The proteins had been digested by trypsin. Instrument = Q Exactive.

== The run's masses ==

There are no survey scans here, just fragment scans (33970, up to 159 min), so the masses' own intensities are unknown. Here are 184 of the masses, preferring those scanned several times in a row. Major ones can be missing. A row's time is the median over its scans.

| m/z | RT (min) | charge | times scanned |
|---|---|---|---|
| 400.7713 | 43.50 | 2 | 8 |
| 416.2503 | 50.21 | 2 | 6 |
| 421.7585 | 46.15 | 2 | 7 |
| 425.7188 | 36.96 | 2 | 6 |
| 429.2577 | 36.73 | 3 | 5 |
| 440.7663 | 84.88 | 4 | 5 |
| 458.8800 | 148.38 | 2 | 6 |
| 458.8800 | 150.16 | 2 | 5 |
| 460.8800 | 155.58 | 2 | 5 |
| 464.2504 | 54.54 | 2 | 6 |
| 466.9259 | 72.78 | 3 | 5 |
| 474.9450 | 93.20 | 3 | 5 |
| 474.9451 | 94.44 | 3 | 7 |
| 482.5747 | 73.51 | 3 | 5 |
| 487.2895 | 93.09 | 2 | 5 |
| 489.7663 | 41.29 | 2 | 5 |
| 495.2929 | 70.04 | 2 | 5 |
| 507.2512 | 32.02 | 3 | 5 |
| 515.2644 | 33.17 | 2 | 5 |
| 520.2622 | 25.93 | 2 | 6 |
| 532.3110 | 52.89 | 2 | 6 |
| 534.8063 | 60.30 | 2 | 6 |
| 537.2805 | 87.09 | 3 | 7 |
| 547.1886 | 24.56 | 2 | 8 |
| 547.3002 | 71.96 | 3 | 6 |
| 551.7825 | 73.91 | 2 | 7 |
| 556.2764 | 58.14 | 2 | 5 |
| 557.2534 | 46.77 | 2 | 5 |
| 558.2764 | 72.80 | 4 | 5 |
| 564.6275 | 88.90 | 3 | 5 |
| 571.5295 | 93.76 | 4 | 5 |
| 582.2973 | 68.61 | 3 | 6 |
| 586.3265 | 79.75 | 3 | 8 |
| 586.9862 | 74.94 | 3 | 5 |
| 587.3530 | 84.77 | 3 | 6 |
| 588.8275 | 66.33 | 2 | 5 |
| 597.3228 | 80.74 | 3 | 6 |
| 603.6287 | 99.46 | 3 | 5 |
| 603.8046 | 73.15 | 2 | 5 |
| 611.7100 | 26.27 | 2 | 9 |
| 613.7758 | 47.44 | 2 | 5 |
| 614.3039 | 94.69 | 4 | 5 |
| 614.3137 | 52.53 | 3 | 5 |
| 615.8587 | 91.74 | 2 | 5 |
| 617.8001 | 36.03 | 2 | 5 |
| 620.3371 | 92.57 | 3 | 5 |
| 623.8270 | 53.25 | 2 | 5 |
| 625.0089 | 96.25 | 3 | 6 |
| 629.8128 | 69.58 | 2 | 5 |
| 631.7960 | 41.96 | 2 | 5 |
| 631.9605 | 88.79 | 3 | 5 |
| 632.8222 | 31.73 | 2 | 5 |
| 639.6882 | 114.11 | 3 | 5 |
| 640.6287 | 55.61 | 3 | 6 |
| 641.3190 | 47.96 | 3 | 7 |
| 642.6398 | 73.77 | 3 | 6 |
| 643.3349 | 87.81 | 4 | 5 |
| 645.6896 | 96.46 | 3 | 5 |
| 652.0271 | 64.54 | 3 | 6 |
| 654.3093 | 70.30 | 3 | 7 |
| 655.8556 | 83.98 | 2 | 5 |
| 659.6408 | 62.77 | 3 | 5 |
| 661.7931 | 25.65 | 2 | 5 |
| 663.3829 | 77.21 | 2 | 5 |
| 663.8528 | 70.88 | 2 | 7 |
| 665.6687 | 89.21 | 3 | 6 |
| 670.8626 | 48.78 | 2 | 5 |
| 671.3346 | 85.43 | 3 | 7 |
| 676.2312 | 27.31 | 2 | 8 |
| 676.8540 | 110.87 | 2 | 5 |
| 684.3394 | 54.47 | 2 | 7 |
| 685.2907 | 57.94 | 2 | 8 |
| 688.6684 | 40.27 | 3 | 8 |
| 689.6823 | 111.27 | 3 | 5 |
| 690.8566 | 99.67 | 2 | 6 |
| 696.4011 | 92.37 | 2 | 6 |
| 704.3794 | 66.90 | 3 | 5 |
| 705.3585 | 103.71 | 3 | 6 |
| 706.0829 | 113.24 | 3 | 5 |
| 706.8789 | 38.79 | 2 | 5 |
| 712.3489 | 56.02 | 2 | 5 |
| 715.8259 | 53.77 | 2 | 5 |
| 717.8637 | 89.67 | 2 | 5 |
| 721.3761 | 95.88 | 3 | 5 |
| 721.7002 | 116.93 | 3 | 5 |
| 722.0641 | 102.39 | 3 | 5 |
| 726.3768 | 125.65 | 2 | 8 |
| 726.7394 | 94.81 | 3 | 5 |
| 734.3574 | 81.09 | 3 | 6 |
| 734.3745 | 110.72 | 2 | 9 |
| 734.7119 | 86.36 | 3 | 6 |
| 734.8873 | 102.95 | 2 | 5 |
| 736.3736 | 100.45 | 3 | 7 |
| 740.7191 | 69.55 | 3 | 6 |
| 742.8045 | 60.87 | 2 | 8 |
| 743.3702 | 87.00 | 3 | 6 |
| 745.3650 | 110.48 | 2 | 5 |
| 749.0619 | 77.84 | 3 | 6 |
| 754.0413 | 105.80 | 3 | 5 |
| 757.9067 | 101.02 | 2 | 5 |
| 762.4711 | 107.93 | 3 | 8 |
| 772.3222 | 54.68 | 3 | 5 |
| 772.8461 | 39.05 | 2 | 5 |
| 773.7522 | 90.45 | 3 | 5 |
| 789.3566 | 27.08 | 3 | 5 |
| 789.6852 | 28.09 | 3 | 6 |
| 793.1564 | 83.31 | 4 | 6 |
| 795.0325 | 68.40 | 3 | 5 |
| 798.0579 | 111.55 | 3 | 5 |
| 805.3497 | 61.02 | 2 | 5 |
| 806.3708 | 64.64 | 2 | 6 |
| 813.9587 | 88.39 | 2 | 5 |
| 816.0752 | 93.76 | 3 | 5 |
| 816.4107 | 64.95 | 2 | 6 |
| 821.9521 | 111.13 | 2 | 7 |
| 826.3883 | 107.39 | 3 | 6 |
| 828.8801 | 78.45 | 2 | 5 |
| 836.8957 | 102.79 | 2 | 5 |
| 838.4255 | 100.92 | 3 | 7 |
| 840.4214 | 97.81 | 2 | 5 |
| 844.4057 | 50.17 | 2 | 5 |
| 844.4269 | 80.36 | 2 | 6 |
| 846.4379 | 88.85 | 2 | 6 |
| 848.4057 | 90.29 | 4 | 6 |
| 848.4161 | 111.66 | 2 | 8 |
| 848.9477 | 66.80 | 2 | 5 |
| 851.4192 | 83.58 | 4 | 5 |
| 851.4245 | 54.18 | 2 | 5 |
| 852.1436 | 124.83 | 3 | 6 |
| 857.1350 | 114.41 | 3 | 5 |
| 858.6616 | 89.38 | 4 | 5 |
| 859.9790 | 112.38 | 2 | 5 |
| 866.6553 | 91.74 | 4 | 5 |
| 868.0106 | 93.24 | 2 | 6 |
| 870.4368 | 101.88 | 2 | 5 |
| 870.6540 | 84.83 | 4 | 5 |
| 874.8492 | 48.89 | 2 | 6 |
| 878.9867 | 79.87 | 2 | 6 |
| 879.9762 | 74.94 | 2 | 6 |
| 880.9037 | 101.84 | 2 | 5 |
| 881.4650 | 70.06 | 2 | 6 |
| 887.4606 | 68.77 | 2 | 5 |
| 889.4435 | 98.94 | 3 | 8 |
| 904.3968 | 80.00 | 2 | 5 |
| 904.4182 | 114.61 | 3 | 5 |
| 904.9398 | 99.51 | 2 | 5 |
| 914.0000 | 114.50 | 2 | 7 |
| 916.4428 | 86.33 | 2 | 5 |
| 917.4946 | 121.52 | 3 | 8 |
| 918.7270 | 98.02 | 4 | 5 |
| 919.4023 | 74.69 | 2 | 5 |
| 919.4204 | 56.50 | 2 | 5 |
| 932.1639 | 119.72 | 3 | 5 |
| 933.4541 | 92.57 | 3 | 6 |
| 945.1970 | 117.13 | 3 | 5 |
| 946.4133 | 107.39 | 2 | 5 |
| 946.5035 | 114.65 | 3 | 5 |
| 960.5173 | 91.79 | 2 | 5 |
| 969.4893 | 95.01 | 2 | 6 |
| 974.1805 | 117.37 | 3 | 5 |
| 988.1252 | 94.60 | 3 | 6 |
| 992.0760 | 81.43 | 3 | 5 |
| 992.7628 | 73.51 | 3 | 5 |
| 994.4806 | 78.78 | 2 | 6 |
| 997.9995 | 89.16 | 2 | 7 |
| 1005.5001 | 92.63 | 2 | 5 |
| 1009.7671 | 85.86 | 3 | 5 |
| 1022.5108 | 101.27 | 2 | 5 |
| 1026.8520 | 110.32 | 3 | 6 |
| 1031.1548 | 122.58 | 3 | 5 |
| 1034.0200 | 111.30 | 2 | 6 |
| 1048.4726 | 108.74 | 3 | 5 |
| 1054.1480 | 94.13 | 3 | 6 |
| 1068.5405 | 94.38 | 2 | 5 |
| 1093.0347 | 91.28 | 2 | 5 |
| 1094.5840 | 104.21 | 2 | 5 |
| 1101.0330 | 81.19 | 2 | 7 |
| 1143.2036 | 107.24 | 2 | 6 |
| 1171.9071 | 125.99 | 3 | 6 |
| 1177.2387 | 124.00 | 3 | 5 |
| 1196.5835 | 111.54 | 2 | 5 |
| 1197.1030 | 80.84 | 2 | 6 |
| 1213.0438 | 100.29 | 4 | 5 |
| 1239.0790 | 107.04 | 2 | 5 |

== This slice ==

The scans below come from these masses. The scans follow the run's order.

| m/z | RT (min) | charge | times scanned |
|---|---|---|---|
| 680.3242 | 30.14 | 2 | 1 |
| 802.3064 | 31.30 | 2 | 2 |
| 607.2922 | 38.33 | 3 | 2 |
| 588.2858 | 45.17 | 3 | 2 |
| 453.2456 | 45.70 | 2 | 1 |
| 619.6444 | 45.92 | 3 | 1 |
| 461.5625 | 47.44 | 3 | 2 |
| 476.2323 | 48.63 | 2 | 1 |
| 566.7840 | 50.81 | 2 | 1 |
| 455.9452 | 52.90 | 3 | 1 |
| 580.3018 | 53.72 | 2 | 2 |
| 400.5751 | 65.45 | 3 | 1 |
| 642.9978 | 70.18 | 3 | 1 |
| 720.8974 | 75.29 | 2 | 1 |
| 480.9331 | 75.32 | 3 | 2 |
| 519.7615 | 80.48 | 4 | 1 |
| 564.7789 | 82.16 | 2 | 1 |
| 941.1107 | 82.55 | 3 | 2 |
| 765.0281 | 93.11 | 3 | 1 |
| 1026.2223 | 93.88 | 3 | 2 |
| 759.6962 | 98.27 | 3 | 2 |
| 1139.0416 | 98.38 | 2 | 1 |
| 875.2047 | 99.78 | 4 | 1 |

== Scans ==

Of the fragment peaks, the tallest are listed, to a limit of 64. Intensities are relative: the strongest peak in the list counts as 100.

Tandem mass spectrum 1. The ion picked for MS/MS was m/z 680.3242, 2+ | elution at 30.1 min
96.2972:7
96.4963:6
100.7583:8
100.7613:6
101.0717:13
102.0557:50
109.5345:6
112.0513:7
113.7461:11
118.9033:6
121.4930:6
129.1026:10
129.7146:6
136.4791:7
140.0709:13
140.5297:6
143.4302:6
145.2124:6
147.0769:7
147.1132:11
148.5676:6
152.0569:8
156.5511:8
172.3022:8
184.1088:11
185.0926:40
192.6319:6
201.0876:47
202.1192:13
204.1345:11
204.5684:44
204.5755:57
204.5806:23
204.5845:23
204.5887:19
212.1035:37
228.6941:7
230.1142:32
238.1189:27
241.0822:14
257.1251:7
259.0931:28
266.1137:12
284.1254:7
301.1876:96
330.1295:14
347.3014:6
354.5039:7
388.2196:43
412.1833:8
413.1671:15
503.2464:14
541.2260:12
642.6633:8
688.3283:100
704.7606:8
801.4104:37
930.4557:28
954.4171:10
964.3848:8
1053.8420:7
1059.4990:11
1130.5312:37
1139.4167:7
ID: QTAEEIGQDSPGK [almost certain]
Peak annotations:
147.1132 → y1+
204.1345 → y2+
301.1876 → y3+
388.2196 → y4+
503.2464 → y5+
688.3283 → y7+
801.4104 → y8+
930.4557 → y9+
1059.4990 → y10+
1130.5312 → y11+
230.1142 → b2+
129.1026 → y1-H2O+
212.1035 → b2-H2O+
284.1254 → b3-NH3+
412.1833 → b4-H2O+
413.1671 → b4-NH3+
541.2260 → b5-H2O+
954.4171 → b9-H2O+
101.0717 → a1+
202.1192 → a2+
185.0926 → internal SP
201.0876 → internal AE
241.0822 → internal EE-H2O
259.0931 → internal EE
330.1295 → internal AEE
102.0557 → imm E

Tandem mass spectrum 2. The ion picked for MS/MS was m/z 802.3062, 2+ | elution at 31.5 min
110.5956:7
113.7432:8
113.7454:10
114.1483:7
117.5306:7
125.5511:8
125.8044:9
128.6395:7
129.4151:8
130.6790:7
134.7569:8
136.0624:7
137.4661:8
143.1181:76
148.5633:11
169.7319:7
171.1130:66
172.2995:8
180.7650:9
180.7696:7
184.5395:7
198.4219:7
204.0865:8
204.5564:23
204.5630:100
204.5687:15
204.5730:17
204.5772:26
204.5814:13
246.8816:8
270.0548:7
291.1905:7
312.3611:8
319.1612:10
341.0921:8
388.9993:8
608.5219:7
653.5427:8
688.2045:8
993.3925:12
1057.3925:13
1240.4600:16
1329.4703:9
ID: unknown

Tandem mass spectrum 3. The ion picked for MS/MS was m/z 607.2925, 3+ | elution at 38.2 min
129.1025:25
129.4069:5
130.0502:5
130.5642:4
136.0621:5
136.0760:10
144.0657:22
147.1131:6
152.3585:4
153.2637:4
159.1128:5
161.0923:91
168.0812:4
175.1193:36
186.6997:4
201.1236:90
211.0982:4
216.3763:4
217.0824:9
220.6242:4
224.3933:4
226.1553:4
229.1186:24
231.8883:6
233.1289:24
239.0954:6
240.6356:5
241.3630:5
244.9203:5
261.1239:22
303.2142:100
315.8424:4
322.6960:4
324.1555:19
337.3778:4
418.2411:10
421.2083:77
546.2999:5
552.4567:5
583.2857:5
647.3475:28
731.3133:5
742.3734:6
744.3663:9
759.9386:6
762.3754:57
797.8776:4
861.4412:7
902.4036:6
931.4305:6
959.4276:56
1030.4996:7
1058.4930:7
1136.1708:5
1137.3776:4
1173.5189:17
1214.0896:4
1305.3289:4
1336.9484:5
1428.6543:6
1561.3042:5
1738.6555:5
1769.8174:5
ID: DLIRDEC(cam)GVDTQDKR [almost certain]
Peak annotations:
175.1193 → y1+
303.2142 → y2+
418.2411 → y3+
546.2999 → y4+
647.3475 → y5+
762.3754 → y6+
861.4412 → y7+
229.1186 → b2+
742.3734 → b6+
902.4036 → b7+
959.4276 → b8+
1058.4930 → b9+
1173.5189 → b10+
744.3663 → y6-H2O+
201.1236 → a2+
931.4305 → a8+
1030.4996 → a9+
217.0824 → internal DT

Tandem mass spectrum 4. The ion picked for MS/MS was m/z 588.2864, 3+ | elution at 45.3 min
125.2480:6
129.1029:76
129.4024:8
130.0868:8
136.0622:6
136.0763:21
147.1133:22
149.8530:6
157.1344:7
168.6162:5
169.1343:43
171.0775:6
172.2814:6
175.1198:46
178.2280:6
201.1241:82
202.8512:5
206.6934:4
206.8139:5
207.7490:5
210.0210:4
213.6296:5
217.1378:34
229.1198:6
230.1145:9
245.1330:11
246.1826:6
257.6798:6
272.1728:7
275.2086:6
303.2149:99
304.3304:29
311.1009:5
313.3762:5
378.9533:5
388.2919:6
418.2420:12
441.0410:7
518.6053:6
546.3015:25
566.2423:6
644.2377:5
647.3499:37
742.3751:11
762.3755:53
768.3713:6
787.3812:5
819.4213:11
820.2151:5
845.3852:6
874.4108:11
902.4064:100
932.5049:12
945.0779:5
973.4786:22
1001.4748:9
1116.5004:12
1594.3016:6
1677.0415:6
Relative to scan 3, the neutral mass is about 57.02 Da lighter. The peaks in common include that scan's b2+, b6+, y1+, y2+, y3+, y4+, y5+ and y6+. Shifted by that mass: scan 3's b7+ to 845.3852, b8+ to 902.4064, b9+ to 1001.4748, b10+ to 1116.5004.
ID: DLIRDECGVDTQDKR [almost certain]
Peak annotations:
175.1198 → y1+
303.2149 → y2+
418.2420 → y3+
546.3015 → y4+
647.3499 → y5+
762.3755 → y6+
229.1198 → b2+
742.3751 → b6+
845.3852 → b7+
902.4064 → b8+
1001.4748 → b9+
1116.5004 → b10+
201.1241 → a2+
874.4108 → a8+
973.4786 → a9+
230.1145 → internal TQ

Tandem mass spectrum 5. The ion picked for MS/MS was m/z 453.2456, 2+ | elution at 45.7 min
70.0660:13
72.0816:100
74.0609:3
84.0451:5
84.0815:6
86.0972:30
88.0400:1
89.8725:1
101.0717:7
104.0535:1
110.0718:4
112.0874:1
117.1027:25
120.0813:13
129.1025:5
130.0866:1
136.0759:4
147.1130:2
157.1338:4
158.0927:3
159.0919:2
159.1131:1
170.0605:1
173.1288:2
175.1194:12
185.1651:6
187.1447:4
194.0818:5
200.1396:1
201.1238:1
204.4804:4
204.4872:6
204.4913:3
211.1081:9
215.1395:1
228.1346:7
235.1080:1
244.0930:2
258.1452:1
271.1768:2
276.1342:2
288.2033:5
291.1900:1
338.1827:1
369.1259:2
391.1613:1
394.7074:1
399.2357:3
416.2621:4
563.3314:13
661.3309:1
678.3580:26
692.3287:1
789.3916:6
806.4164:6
ID: VQDFQIR [almost certain]
Peak annotations:
175.1194 → y1+
288.2033 → y2+
416.2621 → y3+
563.3314 → y4+
678.3580 → y5+
806.4164 → y6+
228.1346 → b2+
158.0927 → y1-NH3+
271.1768 → y2-NH3+
399.2357 → y3-NH3+
661.3309 → y5-NH3+
789.3916 → y6-NH3+
394.7074 → y6-H2O++
211.1081 → b2-NH3+
200.1396 → a2+
244.0930 → internal QD
276.1342 → internal FQ
391.1613 → internal QDF
72.0816 → imm V
84.0451 → imm Q-NH3
86.0972 → imm L/I
88.0400 → imm D
101.0717 → imm Q
112.0874 → imm R-NH3
120.0813 → imm F

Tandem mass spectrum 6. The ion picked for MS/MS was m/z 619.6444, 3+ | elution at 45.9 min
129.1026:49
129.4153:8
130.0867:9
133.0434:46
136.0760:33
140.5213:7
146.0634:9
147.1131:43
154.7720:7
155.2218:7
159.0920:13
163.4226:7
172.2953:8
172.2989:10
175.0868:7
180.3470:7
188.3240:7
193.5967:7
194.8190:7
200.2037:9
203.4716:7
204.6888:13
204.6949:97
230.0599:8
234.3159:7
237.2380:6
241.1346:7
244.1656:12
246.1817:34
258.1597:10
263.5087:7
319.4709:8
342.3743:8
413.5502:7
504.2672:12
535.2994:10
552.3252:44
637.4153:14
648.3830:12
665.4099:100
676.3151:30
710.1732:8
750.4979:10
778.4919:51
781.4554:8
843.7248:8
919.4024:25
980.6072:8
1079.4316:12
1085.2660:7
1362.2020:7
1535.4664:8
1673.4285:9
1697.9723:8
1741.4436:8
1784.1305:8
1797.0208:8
ID: QGRPIIIC(cam)NEGDEEVK [almost certain]
Peak annotations:
147.1131 → y1+
246.1817 → y2+
504.2672 → y4+
676.3151 → y6+
919.4024 → y8+
1079.4316 → y9+
552.3252 → b5+
665.4099 → b6+
778.4919 → b7+
129.1026 → y1-H2O+
130.0867 → y1-NH3+
535.2994 → b5-NH3+
648.3830 → b6-NH3+
637.4153 → a6+
750.4979 → a7+
133.0434 → imm C(cam)

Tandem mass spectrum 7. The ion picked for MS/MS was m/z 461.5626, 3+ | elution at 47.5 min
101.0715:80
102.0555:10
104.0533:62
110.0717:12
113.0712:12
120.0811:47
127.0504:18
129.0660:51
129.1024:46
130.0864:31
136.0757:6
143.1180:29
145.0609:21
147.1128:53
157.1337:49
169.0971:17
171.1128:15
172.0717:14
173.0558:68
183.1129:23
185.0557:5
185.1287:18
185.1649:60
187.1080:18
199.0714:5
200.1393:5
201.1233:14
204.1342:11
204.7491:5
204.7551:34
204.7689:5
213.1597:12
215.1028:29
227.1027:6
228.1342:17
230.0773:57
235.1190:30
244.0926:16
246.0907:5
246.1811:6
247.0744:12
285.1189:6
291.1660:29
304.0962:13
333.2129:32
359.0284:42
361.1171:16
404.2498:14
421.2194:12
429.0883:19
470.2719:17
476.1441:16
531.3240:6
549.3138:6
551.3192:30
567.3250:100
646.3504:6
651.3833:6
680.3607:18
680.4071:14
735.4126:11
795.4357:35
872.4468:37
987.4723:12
ID: GAVDGGMDIPHSVK [almost certain]
Peak annotations:
147.1128 → y1+
246.1811 → y2+
333.2129 → y3+
470.2719 → y4+
567.3250 → y5+
680.4071 → y6+
795.4357 → y7+
129.0660 → b2+
228.1342 → b3+
129.1024 → y1-H2O+
130.0864 → y1-NH3+
549.3138 → y5-H2O+
101.0715 → a2+
200.1393 → a3+
230.0773 → internal DGG
246.0907 → internal GGM
304.0962 → internal GMD
361.1171 → internal DGGM
421.2194 → internal PHSV
104.0533 → imm M
110.0717 → imm H

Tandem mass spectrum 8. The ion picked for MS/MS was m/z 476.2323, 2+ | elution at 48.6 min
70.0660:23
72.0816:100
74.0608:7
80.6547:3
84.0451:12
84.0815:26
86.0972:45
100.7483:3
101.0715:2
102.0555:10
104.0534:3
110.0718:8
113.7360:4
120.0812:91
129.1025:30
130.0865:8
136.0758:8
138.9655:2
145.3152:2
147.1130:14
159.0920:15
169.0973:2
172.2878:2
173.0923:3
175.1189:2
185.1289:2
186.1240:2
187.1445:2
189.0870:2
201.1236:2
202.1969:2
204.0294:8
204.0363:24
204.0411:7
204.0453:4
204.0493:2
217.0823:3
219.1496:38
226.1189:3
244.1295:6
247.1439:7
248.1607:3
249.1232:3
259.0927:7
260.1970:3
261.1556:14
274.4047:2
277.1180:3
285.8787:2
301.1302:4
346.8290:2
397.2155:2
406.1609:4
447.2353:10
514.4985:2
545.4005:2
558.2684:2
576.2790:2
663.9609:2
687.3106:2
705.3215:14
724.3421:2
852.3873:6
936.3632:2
ID: VFEEWNK [almost certain]
Peak annotations:
147.1130 → y1+
261.1556 → y2+
447.2353 → y3+
576.2790 → y4+
705.3215 → y5+
852.3873 → y6+
247.1439 → b2+
129.1025 → y1-H2O+
130.0865 → y1-NH3+
244.1295 → y2-NH3+
558.2684 → y4-H2O+
687.3106 → y5-H2O+
219.1496 → a2+
249.1232 → internal FE-CO
259.0927 → internal EE
277.1180 → internal FE
301.1302 → internal WN
406.1609 → internal FEE
72.0816 → imm V
84.0451 → imm E-H2O
84.0815 → imm K-NH3
102.0555 → imm E
120.0812 → imm F
159.0920 → imm W

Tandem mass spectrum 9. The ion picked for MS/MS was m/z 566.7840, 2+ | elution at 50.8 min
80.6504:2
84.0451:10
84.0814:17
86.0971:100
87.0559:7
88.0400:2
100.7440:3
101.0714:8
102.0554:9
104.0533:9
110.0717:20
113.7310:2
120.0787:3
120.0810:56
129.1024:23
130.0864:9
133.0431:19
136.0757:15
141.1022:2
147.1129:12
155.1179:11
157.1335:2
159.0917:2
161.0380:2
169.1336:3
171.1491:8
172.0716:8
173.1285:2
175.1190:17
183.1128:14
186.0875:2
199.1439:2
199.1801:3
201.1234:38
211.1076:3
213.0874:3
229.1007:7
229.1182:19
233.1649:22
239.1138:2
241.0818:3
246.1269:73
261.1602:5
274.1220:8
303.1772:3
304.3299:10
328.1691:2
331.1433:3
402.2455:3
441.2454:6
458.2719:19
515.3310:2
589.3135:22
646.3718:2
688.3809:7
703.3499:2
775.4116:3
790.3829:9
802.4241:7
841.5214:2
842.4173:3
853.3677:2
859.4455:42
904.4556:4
ID: C(cam)LGNVMPVSR [almost certain]
Peak annotations:
175.1190 → y1+
458.2719 → y4+
589.3135 → y5+
688.3809 → y6+
802.4241 → y7+
859.4455 → y8+
274.1220 → b2+
331.1433 → b3+
441.2454 → y4-NH3+
842.4173 → y8-NH3+
133.0431 → a1+
246.1269 → a2+
172.0716 → internal GN
229.1007 → internal MP
328.1691 → internal VMP
86.0971 → imm L/I
87.0559 → imm N
104.0533 → imm M

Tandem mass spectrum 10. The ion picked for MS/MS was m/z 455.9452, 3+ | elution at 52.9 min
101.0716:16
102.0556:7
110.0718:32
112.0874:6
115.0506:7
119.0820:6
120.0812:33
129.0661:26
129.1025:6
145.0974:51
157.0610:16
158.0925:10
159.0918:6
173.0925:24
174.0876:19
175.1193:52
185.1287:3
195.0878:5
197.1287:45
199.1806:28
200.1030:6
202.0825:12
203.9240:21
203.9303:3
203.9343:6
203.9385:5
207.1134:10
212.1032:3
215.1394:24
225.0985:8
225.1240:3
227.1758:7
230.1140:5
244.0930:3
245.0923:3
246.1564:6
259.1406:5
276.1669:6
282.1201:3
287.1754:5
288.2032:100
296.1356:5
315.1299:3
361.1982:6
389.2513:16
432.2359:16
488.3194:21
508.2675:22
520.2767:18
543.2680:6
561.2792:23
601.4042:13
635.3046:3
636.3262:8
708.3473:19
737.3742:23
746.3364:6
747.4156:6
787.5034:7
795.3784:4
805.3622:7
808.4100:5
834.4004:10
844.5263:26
ID: ILASHGSVIVITR [almost certain]
Peak annotations:
175.1193 → y1+
276.1669 → y2+
389.2513 → y3+
488.3194 → y4+
601.4042 → y5+
787.5034 → y7+
844.5263 → y8+
227.1758 → b2+
158.0925 → y1-NH3+
259.1406 → y2-NH3+
747.4156 → b8-H2O+
199.1806 → a2+
282.1201 → internal SHG
296.1356 → internal ASH
110.0718 → imm H
112.0874 → imm R-NH3

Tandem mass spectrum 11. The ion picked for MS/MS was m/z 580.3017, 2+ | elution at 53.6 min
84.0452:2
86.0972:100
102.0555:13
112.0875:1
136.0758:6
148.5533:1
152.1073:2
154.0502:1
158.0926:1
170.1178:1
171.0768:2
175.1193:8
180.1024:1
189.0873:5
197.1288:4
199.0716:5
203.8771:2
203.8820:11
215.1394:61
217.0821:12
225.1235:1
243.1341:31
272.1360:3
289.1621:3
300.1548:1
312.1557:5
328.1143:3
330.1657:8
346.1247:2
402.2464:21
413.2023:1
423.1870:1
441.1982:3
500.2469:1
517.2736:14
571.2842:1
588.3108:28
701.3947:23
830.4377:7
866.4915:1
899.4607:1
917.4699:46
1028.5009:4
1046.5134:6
ID: LESELADLNR [almost certain]
Peak annotations:
175.1193 → y1+
289.1621 → y2+
402.2464 → y3+
517.2736 → y4+
588.3108 → y5+
701.3947 → y6+
830.4377 → y7+
917.4699 → y8+
1046.5134 → y9+
243.1341 → b2+
330.1657 → b3+
158.0926 → y1-NH3+
272.1360 → y2-NH3+
500.2469 → y4-NH3+
571.2842 → y5-NH3+
899.4607 → y8-H2O+
1028.5009 → y9-H2O+
225.1235 → b2-H2O+
312.1557 → b3-H2O+
441.1982 → b4-H2O+
215.1394 → a2+
189.0873 → internal ES-CO
199.0716 → internal ES-H2O
217.0821 → internal ES
300.1548 → internal LAD
328.1143 → internal ESE-H2O
346.1247 → internal ESE
84.0452 → imm E-H2O
86.0972 → imm L/I
102.0555 → imm E
112.0875 → imm R-NH3

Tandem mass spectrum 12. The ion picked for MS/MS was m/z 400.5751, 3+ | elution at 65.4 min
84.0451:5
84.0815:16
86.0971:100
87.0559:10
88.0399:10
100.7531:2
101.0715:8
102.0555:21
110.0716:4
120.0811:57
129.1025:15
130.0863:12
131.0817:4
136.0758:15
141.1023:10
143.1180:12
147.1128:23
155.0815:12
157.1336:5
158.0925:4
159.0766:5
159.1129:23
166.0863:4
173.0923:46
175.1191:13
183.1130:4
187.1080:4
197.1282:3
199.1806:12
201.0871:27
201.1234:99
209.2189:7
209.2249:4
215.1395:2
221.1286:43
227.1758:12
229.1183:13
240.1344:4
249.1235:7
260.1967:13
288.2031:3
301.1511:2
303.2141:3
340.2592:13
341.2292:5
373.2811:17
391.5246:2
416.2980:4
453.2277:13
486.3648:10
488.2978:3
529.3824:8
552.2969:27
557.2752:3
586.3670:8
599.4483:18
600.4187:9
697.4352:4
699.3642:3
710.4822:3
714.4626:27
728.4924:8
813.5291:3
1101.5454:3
ID: DLASVNALLRK [almost certain]
Peak annotations:
147.1128 → y1+
303.2141 → y2+
416.2980 → y3+
529.3824 → y4+
600.4187 → y5+
714.4626 → y6+
813.5291 → y7+
229.1183 → b2+
129.1025 → y1-H2O+
130.0863 → y1-NH3+
697.4352 → y6-NH3+
88.0399 → a1+
201.1234 → a2+
301.1511 → internal SVN
84.0815 → imm K-NH3
86.0971 → imm L/I
87.0559 → imm N

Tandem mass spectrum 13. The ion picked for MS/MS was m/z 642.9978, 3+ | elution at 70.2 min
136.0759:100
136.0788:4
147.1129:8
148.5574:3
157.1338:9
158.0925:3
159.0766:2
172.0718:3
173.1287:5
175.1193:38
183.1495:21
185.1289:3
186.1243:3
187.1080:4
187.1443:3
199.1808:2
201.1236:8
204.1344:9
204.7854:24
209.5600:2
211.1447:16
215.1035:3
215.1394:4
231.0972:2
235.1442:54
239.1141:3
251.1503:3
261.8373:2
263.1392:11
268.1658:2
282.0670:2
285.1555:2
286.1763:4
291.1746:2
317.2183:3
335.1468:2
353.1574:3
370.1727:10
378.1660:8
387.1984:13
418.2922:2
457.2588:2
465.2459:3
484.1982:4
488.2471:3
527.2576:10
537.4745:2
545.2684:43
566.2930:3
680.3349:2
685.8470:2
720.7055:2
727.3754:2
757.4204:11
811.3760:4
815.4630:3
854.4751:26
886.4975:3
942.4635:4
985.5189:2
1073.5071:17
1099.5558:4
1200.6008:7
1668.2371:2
ID: YVDVIHTNMPLVGTPDR [almost certain]
Peak annotations:
175.1193 → y1+
387.1984 → y3+
488.2471 → y4+
545.2684 → y5+
757.4204 → y7+
854.4751 → y8+
985.5189 → y9+
1099.5558 → y10+
1200.6008 → y11+
263.1392 → b2+
378.1660 → b3+
727.3754 → b6+
942.4635 → b8+
1073.5071 → b9+
158.0925 → y1-NH3+
370.1727 → y3-NH3+
527.2576 → y5-H2O+
235.1442 → a2+
159.0766 → internal GT
183.1495 → internal PL-CO
187.1080 → internal VD-CO
211.1447 → internal PL
215.1035 → internal VD
239.1141 → internal HT
251.1503 → internal IH
335.1468 → internal HTN-H2O
353.1574 → internal HTN
465.2459 → internal DVIH
484.1982 → internal HTNM
136.0759 → imm Y
Another precursor seems to contribute: ALTLAGNDVLIGK, charge 2, m/z 642.88; its peaks: y1+ 147.1129, b2+ 185.1289, y2+ 204.1344, b3+ 286.1763, y3+ 317.2183, y8+ 815.4630, y9+ 886.4975

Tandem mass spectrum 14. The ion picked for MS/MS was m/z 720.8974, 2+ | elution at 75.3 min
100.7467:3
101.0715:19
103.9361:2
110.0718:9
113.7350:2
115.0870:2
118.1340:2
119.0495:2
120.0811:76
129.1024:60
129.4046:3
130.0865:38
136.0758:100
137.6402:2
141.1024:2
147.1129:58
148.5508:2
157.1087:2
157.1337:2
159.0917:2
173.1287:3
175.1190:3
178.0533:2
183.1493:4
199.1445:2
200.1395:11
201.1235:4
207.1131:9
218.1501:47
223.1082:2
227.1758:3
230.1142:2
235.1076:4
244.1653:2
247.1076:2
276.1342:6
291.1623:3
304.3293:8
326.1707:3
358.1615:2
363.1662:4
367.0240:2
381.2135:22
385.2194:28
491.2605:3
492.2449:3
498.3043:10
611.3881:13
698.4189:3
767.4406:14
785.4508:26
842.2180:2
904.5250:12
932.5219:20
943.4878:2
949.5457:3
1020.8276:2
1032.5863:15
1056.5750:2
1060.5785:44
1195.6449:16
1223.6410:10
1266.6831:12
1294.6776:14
ID: RLDILSSFQYAK [almost certain]
Peak annotations:
147.1129 → y1+
218.1501 → y2+
381.2135 → y3+
943.4878 → y8+
1056.5750 → y9+
385.2194 → b3+
498.3043 → b4+
611.3881 → b5+
698.4189 → b6+
785.4508 → b7+
932.5219 → b8+
1060.5785 → b9+
1223.6410 → b10+
1294.6776 → b11+
129.1024 → y1-H2O+
130.0865 → y1-NH3+
200.1395 → y2-H2O+
201.1235 → y2-NH3+
491.2605 → y4-H2O+
492.2449 → y4-NH3+
1266.6831 → y11-H2O+
767.4406 → b7-H2O+
904.5250 → a8+
1032.5863 → a9+
1195.6449 → a10+
207.1131 → internal SF-CO
227.1758 → internal IL
235.1076 → internal SF
276.1342 → internal FQ
363.1662 → internal SFQ
101.0715 → imm Q
120.0811 → imm F
136.0758 → imm Y

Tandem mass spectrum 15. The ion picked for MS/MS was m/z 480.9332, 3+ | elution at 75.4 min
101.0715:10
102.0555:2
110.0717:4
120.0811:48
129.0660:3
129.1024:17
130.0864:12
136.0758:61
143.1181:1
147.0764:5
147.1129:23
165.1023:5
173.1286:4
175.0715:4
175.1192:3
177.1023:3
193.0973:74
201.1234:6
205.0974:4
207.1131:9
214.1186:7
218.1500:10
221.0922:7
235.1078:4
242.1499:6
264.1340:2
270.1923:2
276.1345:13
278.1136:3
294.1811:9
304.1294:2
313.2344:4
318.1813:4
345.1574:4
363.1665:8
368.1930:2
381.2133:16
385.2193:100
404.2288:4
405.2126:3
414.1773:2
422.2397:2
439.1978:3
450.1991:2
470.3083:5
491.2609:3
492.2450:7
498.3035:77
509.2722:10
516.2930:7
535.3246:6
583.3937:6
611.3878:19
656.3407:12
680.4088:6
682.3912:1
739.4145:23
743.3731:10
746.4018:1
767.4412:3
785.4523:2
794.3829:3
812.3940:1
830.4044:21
The same neutral mass as scan 14, at another charge and at about the same time. The peaks in common include scan 14's b3+, b4+, b5+, b7+, y1+, y2+ and y3+.
ID: RLDILSSFQYAK [almost certain]
Peak annotations:
147.1129 → y1+
218.1500 → y2+
381.2133 → y3+
509.2722 → y4+
656.3407 → y5+
743.3731 → y6+
830.4044 → y7+
270.1923 → b2+
385.2193 → b3+
498.3035 → b4+
611.3878 → b5+
785.4523 → b7+
129.1024 → y1-H2O+
130.0864 → y1-NH3+
201.1234 → y2-NH3+
491.2609 → y4-H2O+
492.2450 → y4-NH3+
812.3940 → y7-H2O+
368.1930 → b3-NH3+
680.4088 → b6-H2O+
767.4412 → b7-H2O+
470.3083 → a4+
583.3937 → a5+
147.0764 → internal SS-CO
175.0715 → internal SS
207.1131 → internal SF-CO
235.1078 → internal SF
276.1345 → internal FQ
345.1574 → internal SFQ-H2O
363.1665 → internal SFQ
439.1978 → internal FQY
450.1991 → internal SSFQ
101.0715 → imm Q
120.0811 → imm F
136.0758 → imm Y

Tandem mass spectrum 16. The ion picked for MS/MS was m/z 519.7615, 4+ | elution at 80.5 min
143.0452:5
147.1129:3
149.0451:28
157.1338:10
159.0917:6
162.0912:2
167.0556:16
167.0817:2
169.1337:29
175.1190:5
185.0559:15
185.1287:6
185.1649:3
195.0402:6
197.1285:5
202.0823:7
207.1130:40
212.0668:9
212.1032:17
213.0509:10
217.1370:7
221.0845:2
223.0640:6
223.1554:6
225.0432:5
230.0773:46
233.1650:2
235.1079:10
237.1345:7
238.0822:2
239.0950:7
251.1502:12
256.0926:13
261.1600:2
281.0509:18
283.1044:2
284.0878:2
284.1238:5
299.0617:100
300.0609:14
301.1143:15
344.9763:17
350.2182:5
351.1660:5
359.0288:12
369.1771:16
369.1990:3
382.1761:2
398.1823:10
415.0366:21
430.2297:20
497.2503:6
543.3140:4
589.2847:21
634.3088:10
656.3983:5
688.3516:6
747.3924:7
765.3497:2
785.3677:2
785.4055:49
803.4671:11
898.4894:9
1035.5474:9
ID: NHATNVGTM(ox)VHLPVGYHGR [highly likely]
Peak annotations:
175.1190 → y1+
369.1990 → y3+
589.2847 → y5+
688.3516 → y6+
785.4055 → y7+
898.4894 → y8+
1035.5474 → y9+
Another precursor seems to contribute: SFFLLPGEK, charge 2, m/z 519.29; its peaks: y1+ 147.1129, b2+ 235.1079, b3+ 382.1761, y4+ 430.2297, y5+ 543.3140, y6+ 656.3983, y7+ 803.4671

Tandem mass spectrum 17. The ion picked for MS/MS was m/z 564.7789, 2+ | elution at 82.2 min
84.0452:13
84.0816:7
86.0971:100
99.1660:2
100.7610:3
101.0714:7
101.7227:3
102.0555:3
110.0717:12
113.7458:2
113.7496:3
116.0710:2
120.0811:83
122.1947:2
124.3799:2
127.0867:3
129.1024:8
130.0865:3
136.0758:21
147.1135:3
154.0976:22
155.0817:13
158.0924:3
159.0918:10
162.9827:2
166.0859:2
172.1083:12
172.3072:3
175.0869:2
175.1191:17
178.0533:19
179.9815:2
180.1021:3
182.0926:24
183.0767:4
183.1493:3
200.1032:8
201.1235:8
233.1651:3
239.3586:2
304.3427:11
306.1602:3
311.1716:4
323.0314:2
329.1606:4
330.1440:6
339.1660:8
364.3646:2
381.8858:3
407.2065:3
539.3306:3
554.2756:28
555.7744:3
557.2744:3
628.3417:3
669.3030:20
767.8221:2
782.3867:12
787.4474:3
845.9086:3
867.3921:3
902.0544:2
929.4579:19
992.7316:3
ID: QAFLDFMTR [almost certain]
Peak annotations:
175.1191 → y1+
407.2065 → y3+
554.2756 → y4+
669.3030 → y5+
782.3867 → y6+
929.4579 → y7+
200.1032 → b2+
158.0924 → y1-NH3+
182.0926 → b2-H2O+
183.0767 → b2-NH3+
329.1606 → b3-H2O+
330.1440 → b3-NH3+
557.2744 → b5-H2O+
101.0714 → a1+
172.1083 → a2+
555.7744 → precursor-H2O++
84.0452 → imm Q-NH3
86.0971 → imm L/I
120.0811 → imm F

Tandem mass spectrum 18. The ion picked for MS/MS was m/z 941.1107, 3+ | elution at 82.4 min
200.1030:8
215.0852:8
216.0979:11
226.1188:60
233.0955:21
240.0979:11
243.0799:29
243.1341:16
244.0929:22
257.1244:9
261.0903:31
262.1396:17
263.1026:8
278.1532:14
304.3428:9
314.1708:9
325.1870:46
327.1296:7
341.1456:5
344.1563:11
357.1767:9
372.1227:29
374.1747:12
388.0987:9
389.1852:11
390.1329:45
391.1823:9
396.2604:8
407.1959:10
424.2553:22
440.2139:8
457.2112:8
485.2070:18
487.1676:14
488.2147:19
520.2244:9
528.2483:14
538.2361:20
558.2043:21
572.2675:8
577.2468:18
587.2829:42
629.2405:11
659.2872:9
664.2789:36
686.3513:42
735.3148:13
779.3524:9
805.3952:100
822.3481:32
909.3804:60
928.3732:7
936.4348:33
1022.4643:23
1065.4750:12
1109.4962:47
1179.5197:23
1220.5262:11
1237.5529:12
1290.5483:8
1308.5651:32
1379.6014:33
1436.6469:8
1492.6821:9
ID: FDPQVVSQQLDQAQQSLSSASGEEDK [almost certain]
Peak annotations:
262.1396 → y2+
391.1823 → y3+
520.2244 → y4+
577.2468 → y5+
664.2789 → y6+
735.3148 → y7+
822.3481 → y8+
909.3804 → y9+
1022.4643 → y10+
1109.4962 → y11+
1237.5529 → y12+
1436.6469 → y14+
263.1026 → b2+
488.2147 → b4+
587.2829 → b5+
686.3513 → b6+
1220.5262 → y12-NH3+
216.0979 → internal ASG
325.1870 → internal PQV
341.1456 → internal DPQ
344.1563 → internal SQQ
357.1767 → internal QLD
424.2553 → internal PQVV
440.2139 → internal DPQV

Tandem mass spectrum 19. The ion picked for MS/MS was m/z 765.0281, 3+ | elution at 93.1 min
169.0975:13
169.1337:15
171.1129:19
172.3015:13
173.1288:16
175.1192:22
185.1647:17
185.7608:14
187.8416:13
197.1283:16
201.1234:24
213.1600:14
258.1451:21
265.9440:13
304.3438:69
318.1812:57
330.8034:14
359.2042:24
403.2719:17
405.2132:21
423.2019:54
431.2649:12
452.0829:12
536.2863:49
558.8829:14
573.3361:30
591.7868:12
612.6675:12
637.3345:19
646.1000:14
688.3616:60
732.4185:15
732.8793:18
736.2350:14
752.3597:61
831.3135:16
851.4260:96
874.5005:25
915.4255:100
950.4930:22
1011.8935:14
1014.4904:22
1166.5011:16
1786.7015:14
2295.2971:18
ID: LGFISPSC(cam)C(cam)GSLVYDTLTM(ox)R [almost certain]
Peak annotations:
175.1192 → y1+
423.2019 → y3+
536.2863 → y4+
637.3345 → y5+
752.3597 → y6+
915.4255 → y7+
1014.4904 → y8+
171.1129 → b2+
318.1812 → b3+
431.2649 → b4+
1166.5011 → b11+
359.2042 → y3-CH4SO+
573.3361 → y5-CH4SO+
688.3616 → y6-CH4SO+
851.4260 → y7-CH4SO+
950.4930 → y8-CH4SO+
403.2719 → a4+
258.1451 → internal GSL
405.2132 → internal GFIS

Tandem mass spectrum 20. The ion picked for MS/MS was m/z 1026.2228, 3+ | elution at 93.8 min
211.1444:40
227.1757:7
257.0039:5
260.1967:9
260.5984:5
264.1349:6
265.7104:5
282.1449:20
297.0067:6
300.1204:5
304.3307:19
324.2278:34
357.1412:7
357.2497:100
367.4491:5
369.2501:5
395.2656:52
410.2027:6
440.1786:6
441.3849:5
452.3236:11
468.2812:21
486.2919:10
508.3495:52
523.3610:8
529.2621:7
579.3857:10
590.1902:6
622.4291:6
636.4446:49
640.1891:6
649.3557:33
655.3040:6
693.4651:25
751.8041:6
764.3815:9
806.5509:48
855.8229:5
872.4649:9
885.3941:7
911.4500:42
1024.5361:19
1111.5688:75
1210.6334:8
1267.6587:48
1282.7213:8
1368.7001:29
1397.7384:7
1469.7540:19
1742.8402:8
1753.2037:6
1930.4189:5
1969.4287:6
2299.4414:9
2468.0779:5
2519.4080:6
ID: AVKPLIAIPTTAGTGSETTGVSIFDYEPLK [almost certain]
Peak annotations:
260.1967 → y2+
357.2497 → y3+
486.2919 → y4+
649.3557 → y5+
764.3815 → y6+
911.4500 → y7+
1024.5361 → y8+
1111.5688 → y9+
1210.6334 → y10+
1267.6587 → y11+
1368.7001 → y12+
1469.7540 → y13+
1742.8402 → y16+
622.4291 → b6+
693.4651 → b7+
806.5509 → b8+
468.2812 → y4-H2O+
395.2656 → b8-NH3++
211.1444 → internal PL
227.1757 → internal LI
324.2278 → internal PLI
452.3236 → internal KPLI
508.3495 → internal PLIAI
529.2621 → internal PTTAGT

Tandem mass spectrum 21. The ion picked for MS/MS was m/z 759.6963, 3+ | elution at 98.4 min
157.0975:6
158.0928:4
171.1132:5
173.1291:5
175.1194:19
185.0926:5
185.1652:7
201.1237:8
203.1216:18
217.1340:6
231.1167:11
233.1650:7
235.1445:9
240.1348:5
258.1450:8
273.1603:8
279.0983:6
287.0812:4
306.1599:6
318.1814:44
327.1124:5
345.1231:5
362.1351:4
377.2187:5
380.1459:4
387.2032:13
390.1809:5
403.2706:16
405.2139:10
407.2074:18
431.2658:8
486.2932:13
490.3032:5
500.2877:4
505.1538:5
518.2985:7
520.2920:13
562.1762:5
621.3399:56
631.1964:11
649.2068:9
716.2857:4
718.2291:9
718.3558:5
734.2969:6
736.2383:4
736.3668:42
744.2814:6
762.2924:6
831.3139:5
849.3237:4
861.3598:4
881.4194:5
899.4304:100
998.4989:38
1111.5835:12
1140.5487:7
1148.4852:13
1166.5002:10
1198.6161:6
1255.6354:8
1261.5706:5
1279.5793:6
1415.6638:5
Against scan 19, the neutral mass is about 16.00 Da lighter. The peaks in common include scan 19's b2+, b3+, b4+, b11+ and y1+. Moved by the same mass: that scan's y3+ to 407.2074, y4+ to 520.2920, y5+ to 621.3399, y6+ to 736.3668, y7+ to 899.4304.
ID: LGFISPSC(cam)C(cam)GSLVYDTLTMR [almost certain]
Peak annotations:
175.1194 → y1+
306.1599 → y2+
407.2074 → y3+
520.2920 → y4+
621.3399 → y5+
736.3668 → y6+
899.4304 → y7+
998.4989 → y8+
1111.5835 → y9+
1198.6161 → y10+
1255.6354 → y11+
1415.6638 → y12+
171.1132 → b2+
318.1814 → b3+
431.2658 → b4+
518.2985 → b5+
1166.5002 → b11+
1279.5793 → b12+
158.0928 → y1-NH3+
390.1809 → y3-NH3+
718.3558 → y6-H2O+
881.4194 → y7-H2O+
500.2877 → b5-H2O+
1148.4852 → b11-H2O+
1261.5706 → b12-H2O+
403.2706 → a4+
490.3032 → a5+
157.0975 → internal SP-CO
173.1291 → internal IS-CO
185.0926 → internal SP
201.1237 → internal IS
240.1348 → internal GSL-H2O
258.1450 → internal GSL
279.0983 → internal YD
327.1124 → internal PSC(cam)-H2O
345.1231 → internal PSC(cam)
362.1351 → internal YDT-H2O
380.1459 → internal YDT
405.2139 → internal GFIS
505.1538 → internal PSC(cam)C(cam)
562.1762 → internal PSC(cam)C(cam)G
649.2068 → internal PSC(cam)C(cam)GS

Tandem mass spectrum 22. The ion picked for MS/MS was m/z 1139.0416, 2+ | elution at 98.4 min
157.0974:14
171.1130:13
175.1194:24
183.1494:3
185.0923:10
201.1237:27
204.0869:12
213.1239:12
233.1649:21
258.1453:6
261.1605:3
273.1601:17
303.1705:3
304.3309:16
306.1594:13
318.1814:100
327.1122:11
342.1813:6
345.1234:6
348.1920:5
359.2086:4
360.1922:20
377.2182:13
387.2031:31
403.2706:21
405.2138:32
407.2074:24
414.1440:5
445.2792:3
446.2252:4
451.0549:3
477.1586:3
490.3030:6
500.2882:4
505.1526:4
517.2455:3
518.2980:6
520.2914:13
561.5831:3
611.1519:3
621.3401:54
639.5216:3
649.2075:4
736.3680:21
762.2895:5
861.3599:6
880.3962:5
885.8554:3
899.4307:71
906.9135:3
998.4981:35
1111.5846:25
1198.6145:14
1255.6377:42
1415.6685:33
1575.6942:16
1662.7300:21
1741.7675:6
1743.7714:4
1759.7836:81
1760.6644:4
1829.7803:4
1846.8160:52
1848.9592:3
Same neutral mass as scan 21, at another charge and at about the same time. Recurring here: that scan's y5+, y6+, y7+, y8+, y9+, y10+, y11+ and y12+.
ID: LGFISPSC(cam)C(cam)GSLVYDTLTMR [almost certain]
Peak annotations:
175.1194 → y1+
306.1594 → y2+
407.2074 → y3+
520.2914 → y4+
621.3401 → y5+
736.3680 → y6+
899.4307 → y7+
998.4981 → y8+
1111.5846 → y9+
1198.6145 → y10+
1255.6377 → y11+
1415.6685 → y12+
1575.6942 → y13+
1662.7300 → y14+
1759.7836 → y15+
880.3962 → y15++
1846.8160 → y16+
171.1130 → b2+
318.1814 → b3+
518.2980 → b5+
1741.7675 → y15-H2O+
1829.7803 → y16-NH3+
500.2882 → b5-H2O+
490.3030 → a5+
157.0974 → internal SP-CO
185.0923 → internal SP
201.1237 → internal IS
233.1649 → internal FI-CO
258.1453 → internal GSL
261.1605 → internal FI
327.1122 → internal PSC(cam)-H2O
345.1234 → internal PSC(cam)
348.1920 → internal FIS
405.2138 → internal GFIS
505.1526 → internal PSC(cam)C(cam)
649.2075 → internal PSC(cam)C(cam)GS

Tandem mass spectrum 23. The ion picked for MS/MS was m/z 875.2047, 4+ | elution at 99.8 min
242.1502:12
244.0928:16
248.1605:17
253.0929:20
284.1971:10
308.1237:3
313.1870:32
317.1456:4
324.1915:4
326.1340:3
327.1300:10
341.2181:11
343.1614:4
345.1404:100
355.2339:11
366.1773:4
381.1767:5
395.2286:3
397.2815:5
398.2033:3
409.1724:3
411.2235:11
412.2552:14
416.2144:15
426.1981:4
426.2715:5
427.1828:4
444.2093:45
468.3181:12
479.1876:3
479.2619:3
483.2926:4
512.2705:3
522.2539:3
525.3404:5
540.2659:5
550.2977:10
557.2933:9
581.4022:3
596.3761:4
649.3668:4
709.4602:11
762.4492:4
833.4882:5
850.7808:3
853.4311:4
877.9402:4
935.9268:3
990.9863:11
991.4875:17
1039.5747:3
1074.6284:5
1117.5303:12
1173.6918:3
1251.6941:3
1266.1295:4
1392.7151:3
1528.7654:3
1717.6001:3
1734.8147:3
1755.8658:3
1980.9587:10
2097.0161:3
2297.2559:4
ID: TDQVIQALVALIHDPEPEHPLRGDLAEEYTK [highly likely]
Peak annotations:
248.1605 → y2+
411.2235 → y3+
540.2659 → y4+
853.4311 → y7+
1528.7654 → y13+
877.9402 → y15++
1980.9587 → y17+
990.9863 → y17++
345.1404 → b3+
444.2093 → b4+
557.2933 → b5+
1039.5747 → b10+
522.2539 → y4-H2O+
327.1300 → b3-H2O+
426.1981 → b4-H2O+
427.1828 → b4-NH3+
317.1456 → a3+
416.2144 → a4+
242.1502 → internal IQ
244.0928 → internal DQ
253.0929 → internal HD
284.1971 → internal ALV
313.1870 → internal IQA
341.2181 → internal QVI
343.1614 → internal DQV
355.2339 → internal ALVA
366.1773 → internal IHD
397.2815 → internal LVAL
412.2552 → internal VIQA
426.2715 → internal IQAL
479.1876 → internal HDPE
479.2619 → internal LIHD
991.4875 → y17++ 13C

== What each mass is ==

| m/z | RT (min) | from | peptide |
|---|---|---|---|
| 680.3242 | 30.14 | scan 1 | QTAEEIGQDSPGK |
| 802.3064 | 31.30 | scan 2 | unknown |
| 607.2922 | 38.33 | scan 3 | DLIRDEC(cam)GVDTQDKR |
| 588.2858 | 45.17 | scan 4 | DLIRDECGVDTQDKR |
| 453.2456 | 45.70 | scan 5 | VQDFQIR |
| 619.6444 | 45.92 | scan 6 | QGRPIIIC(cam)NEGDEEVK |
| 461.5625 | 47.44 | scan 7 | GAVDGGMDIPHSVK |
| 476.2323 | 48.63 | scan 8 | VFEEWNK |
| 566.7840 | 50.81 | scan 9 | C(cam)LGNVMPVSR |
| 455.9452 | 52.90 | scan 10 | ILASHGSVIVITR |
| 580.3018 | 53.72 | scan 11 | LESELADLNR |
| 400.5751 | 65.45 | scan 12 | DLASVNALLRK |
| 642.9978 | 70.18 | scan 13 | YVDVIHTNMPLVGTPDR |
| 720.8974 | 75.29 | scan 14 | RLDILSSFQYAK |
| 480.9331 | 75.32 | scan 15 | RLDILSSFQYAK |
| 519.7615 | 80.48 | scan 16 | NHATNVGTM(ox)VHLPVGYHGR |
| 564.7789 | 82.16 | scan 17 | QAFLDFMTR |
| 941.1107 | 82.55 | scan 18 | FDPQVVSQQLDQAQQSLSSASGEEDK |
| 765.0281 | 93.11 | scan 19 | LGFISPSC(cam)C(cam)GSLVYDTLTM(ox)R |
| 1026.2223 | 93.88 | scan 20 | AVKPLIAIPTTAGTGSETTGVSIFDYEPLK |
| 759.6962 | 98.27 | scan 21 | LGFISPSC(cam)C(cam)GSLVYDTLTMR |
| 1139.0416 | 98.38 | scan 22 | LGFISPSC(cam)C(cam)GSLVYDTLTMR |
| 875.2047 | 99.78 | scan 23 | TDQVIQALVALIHDPEPEHPLRGDLAEEYTK |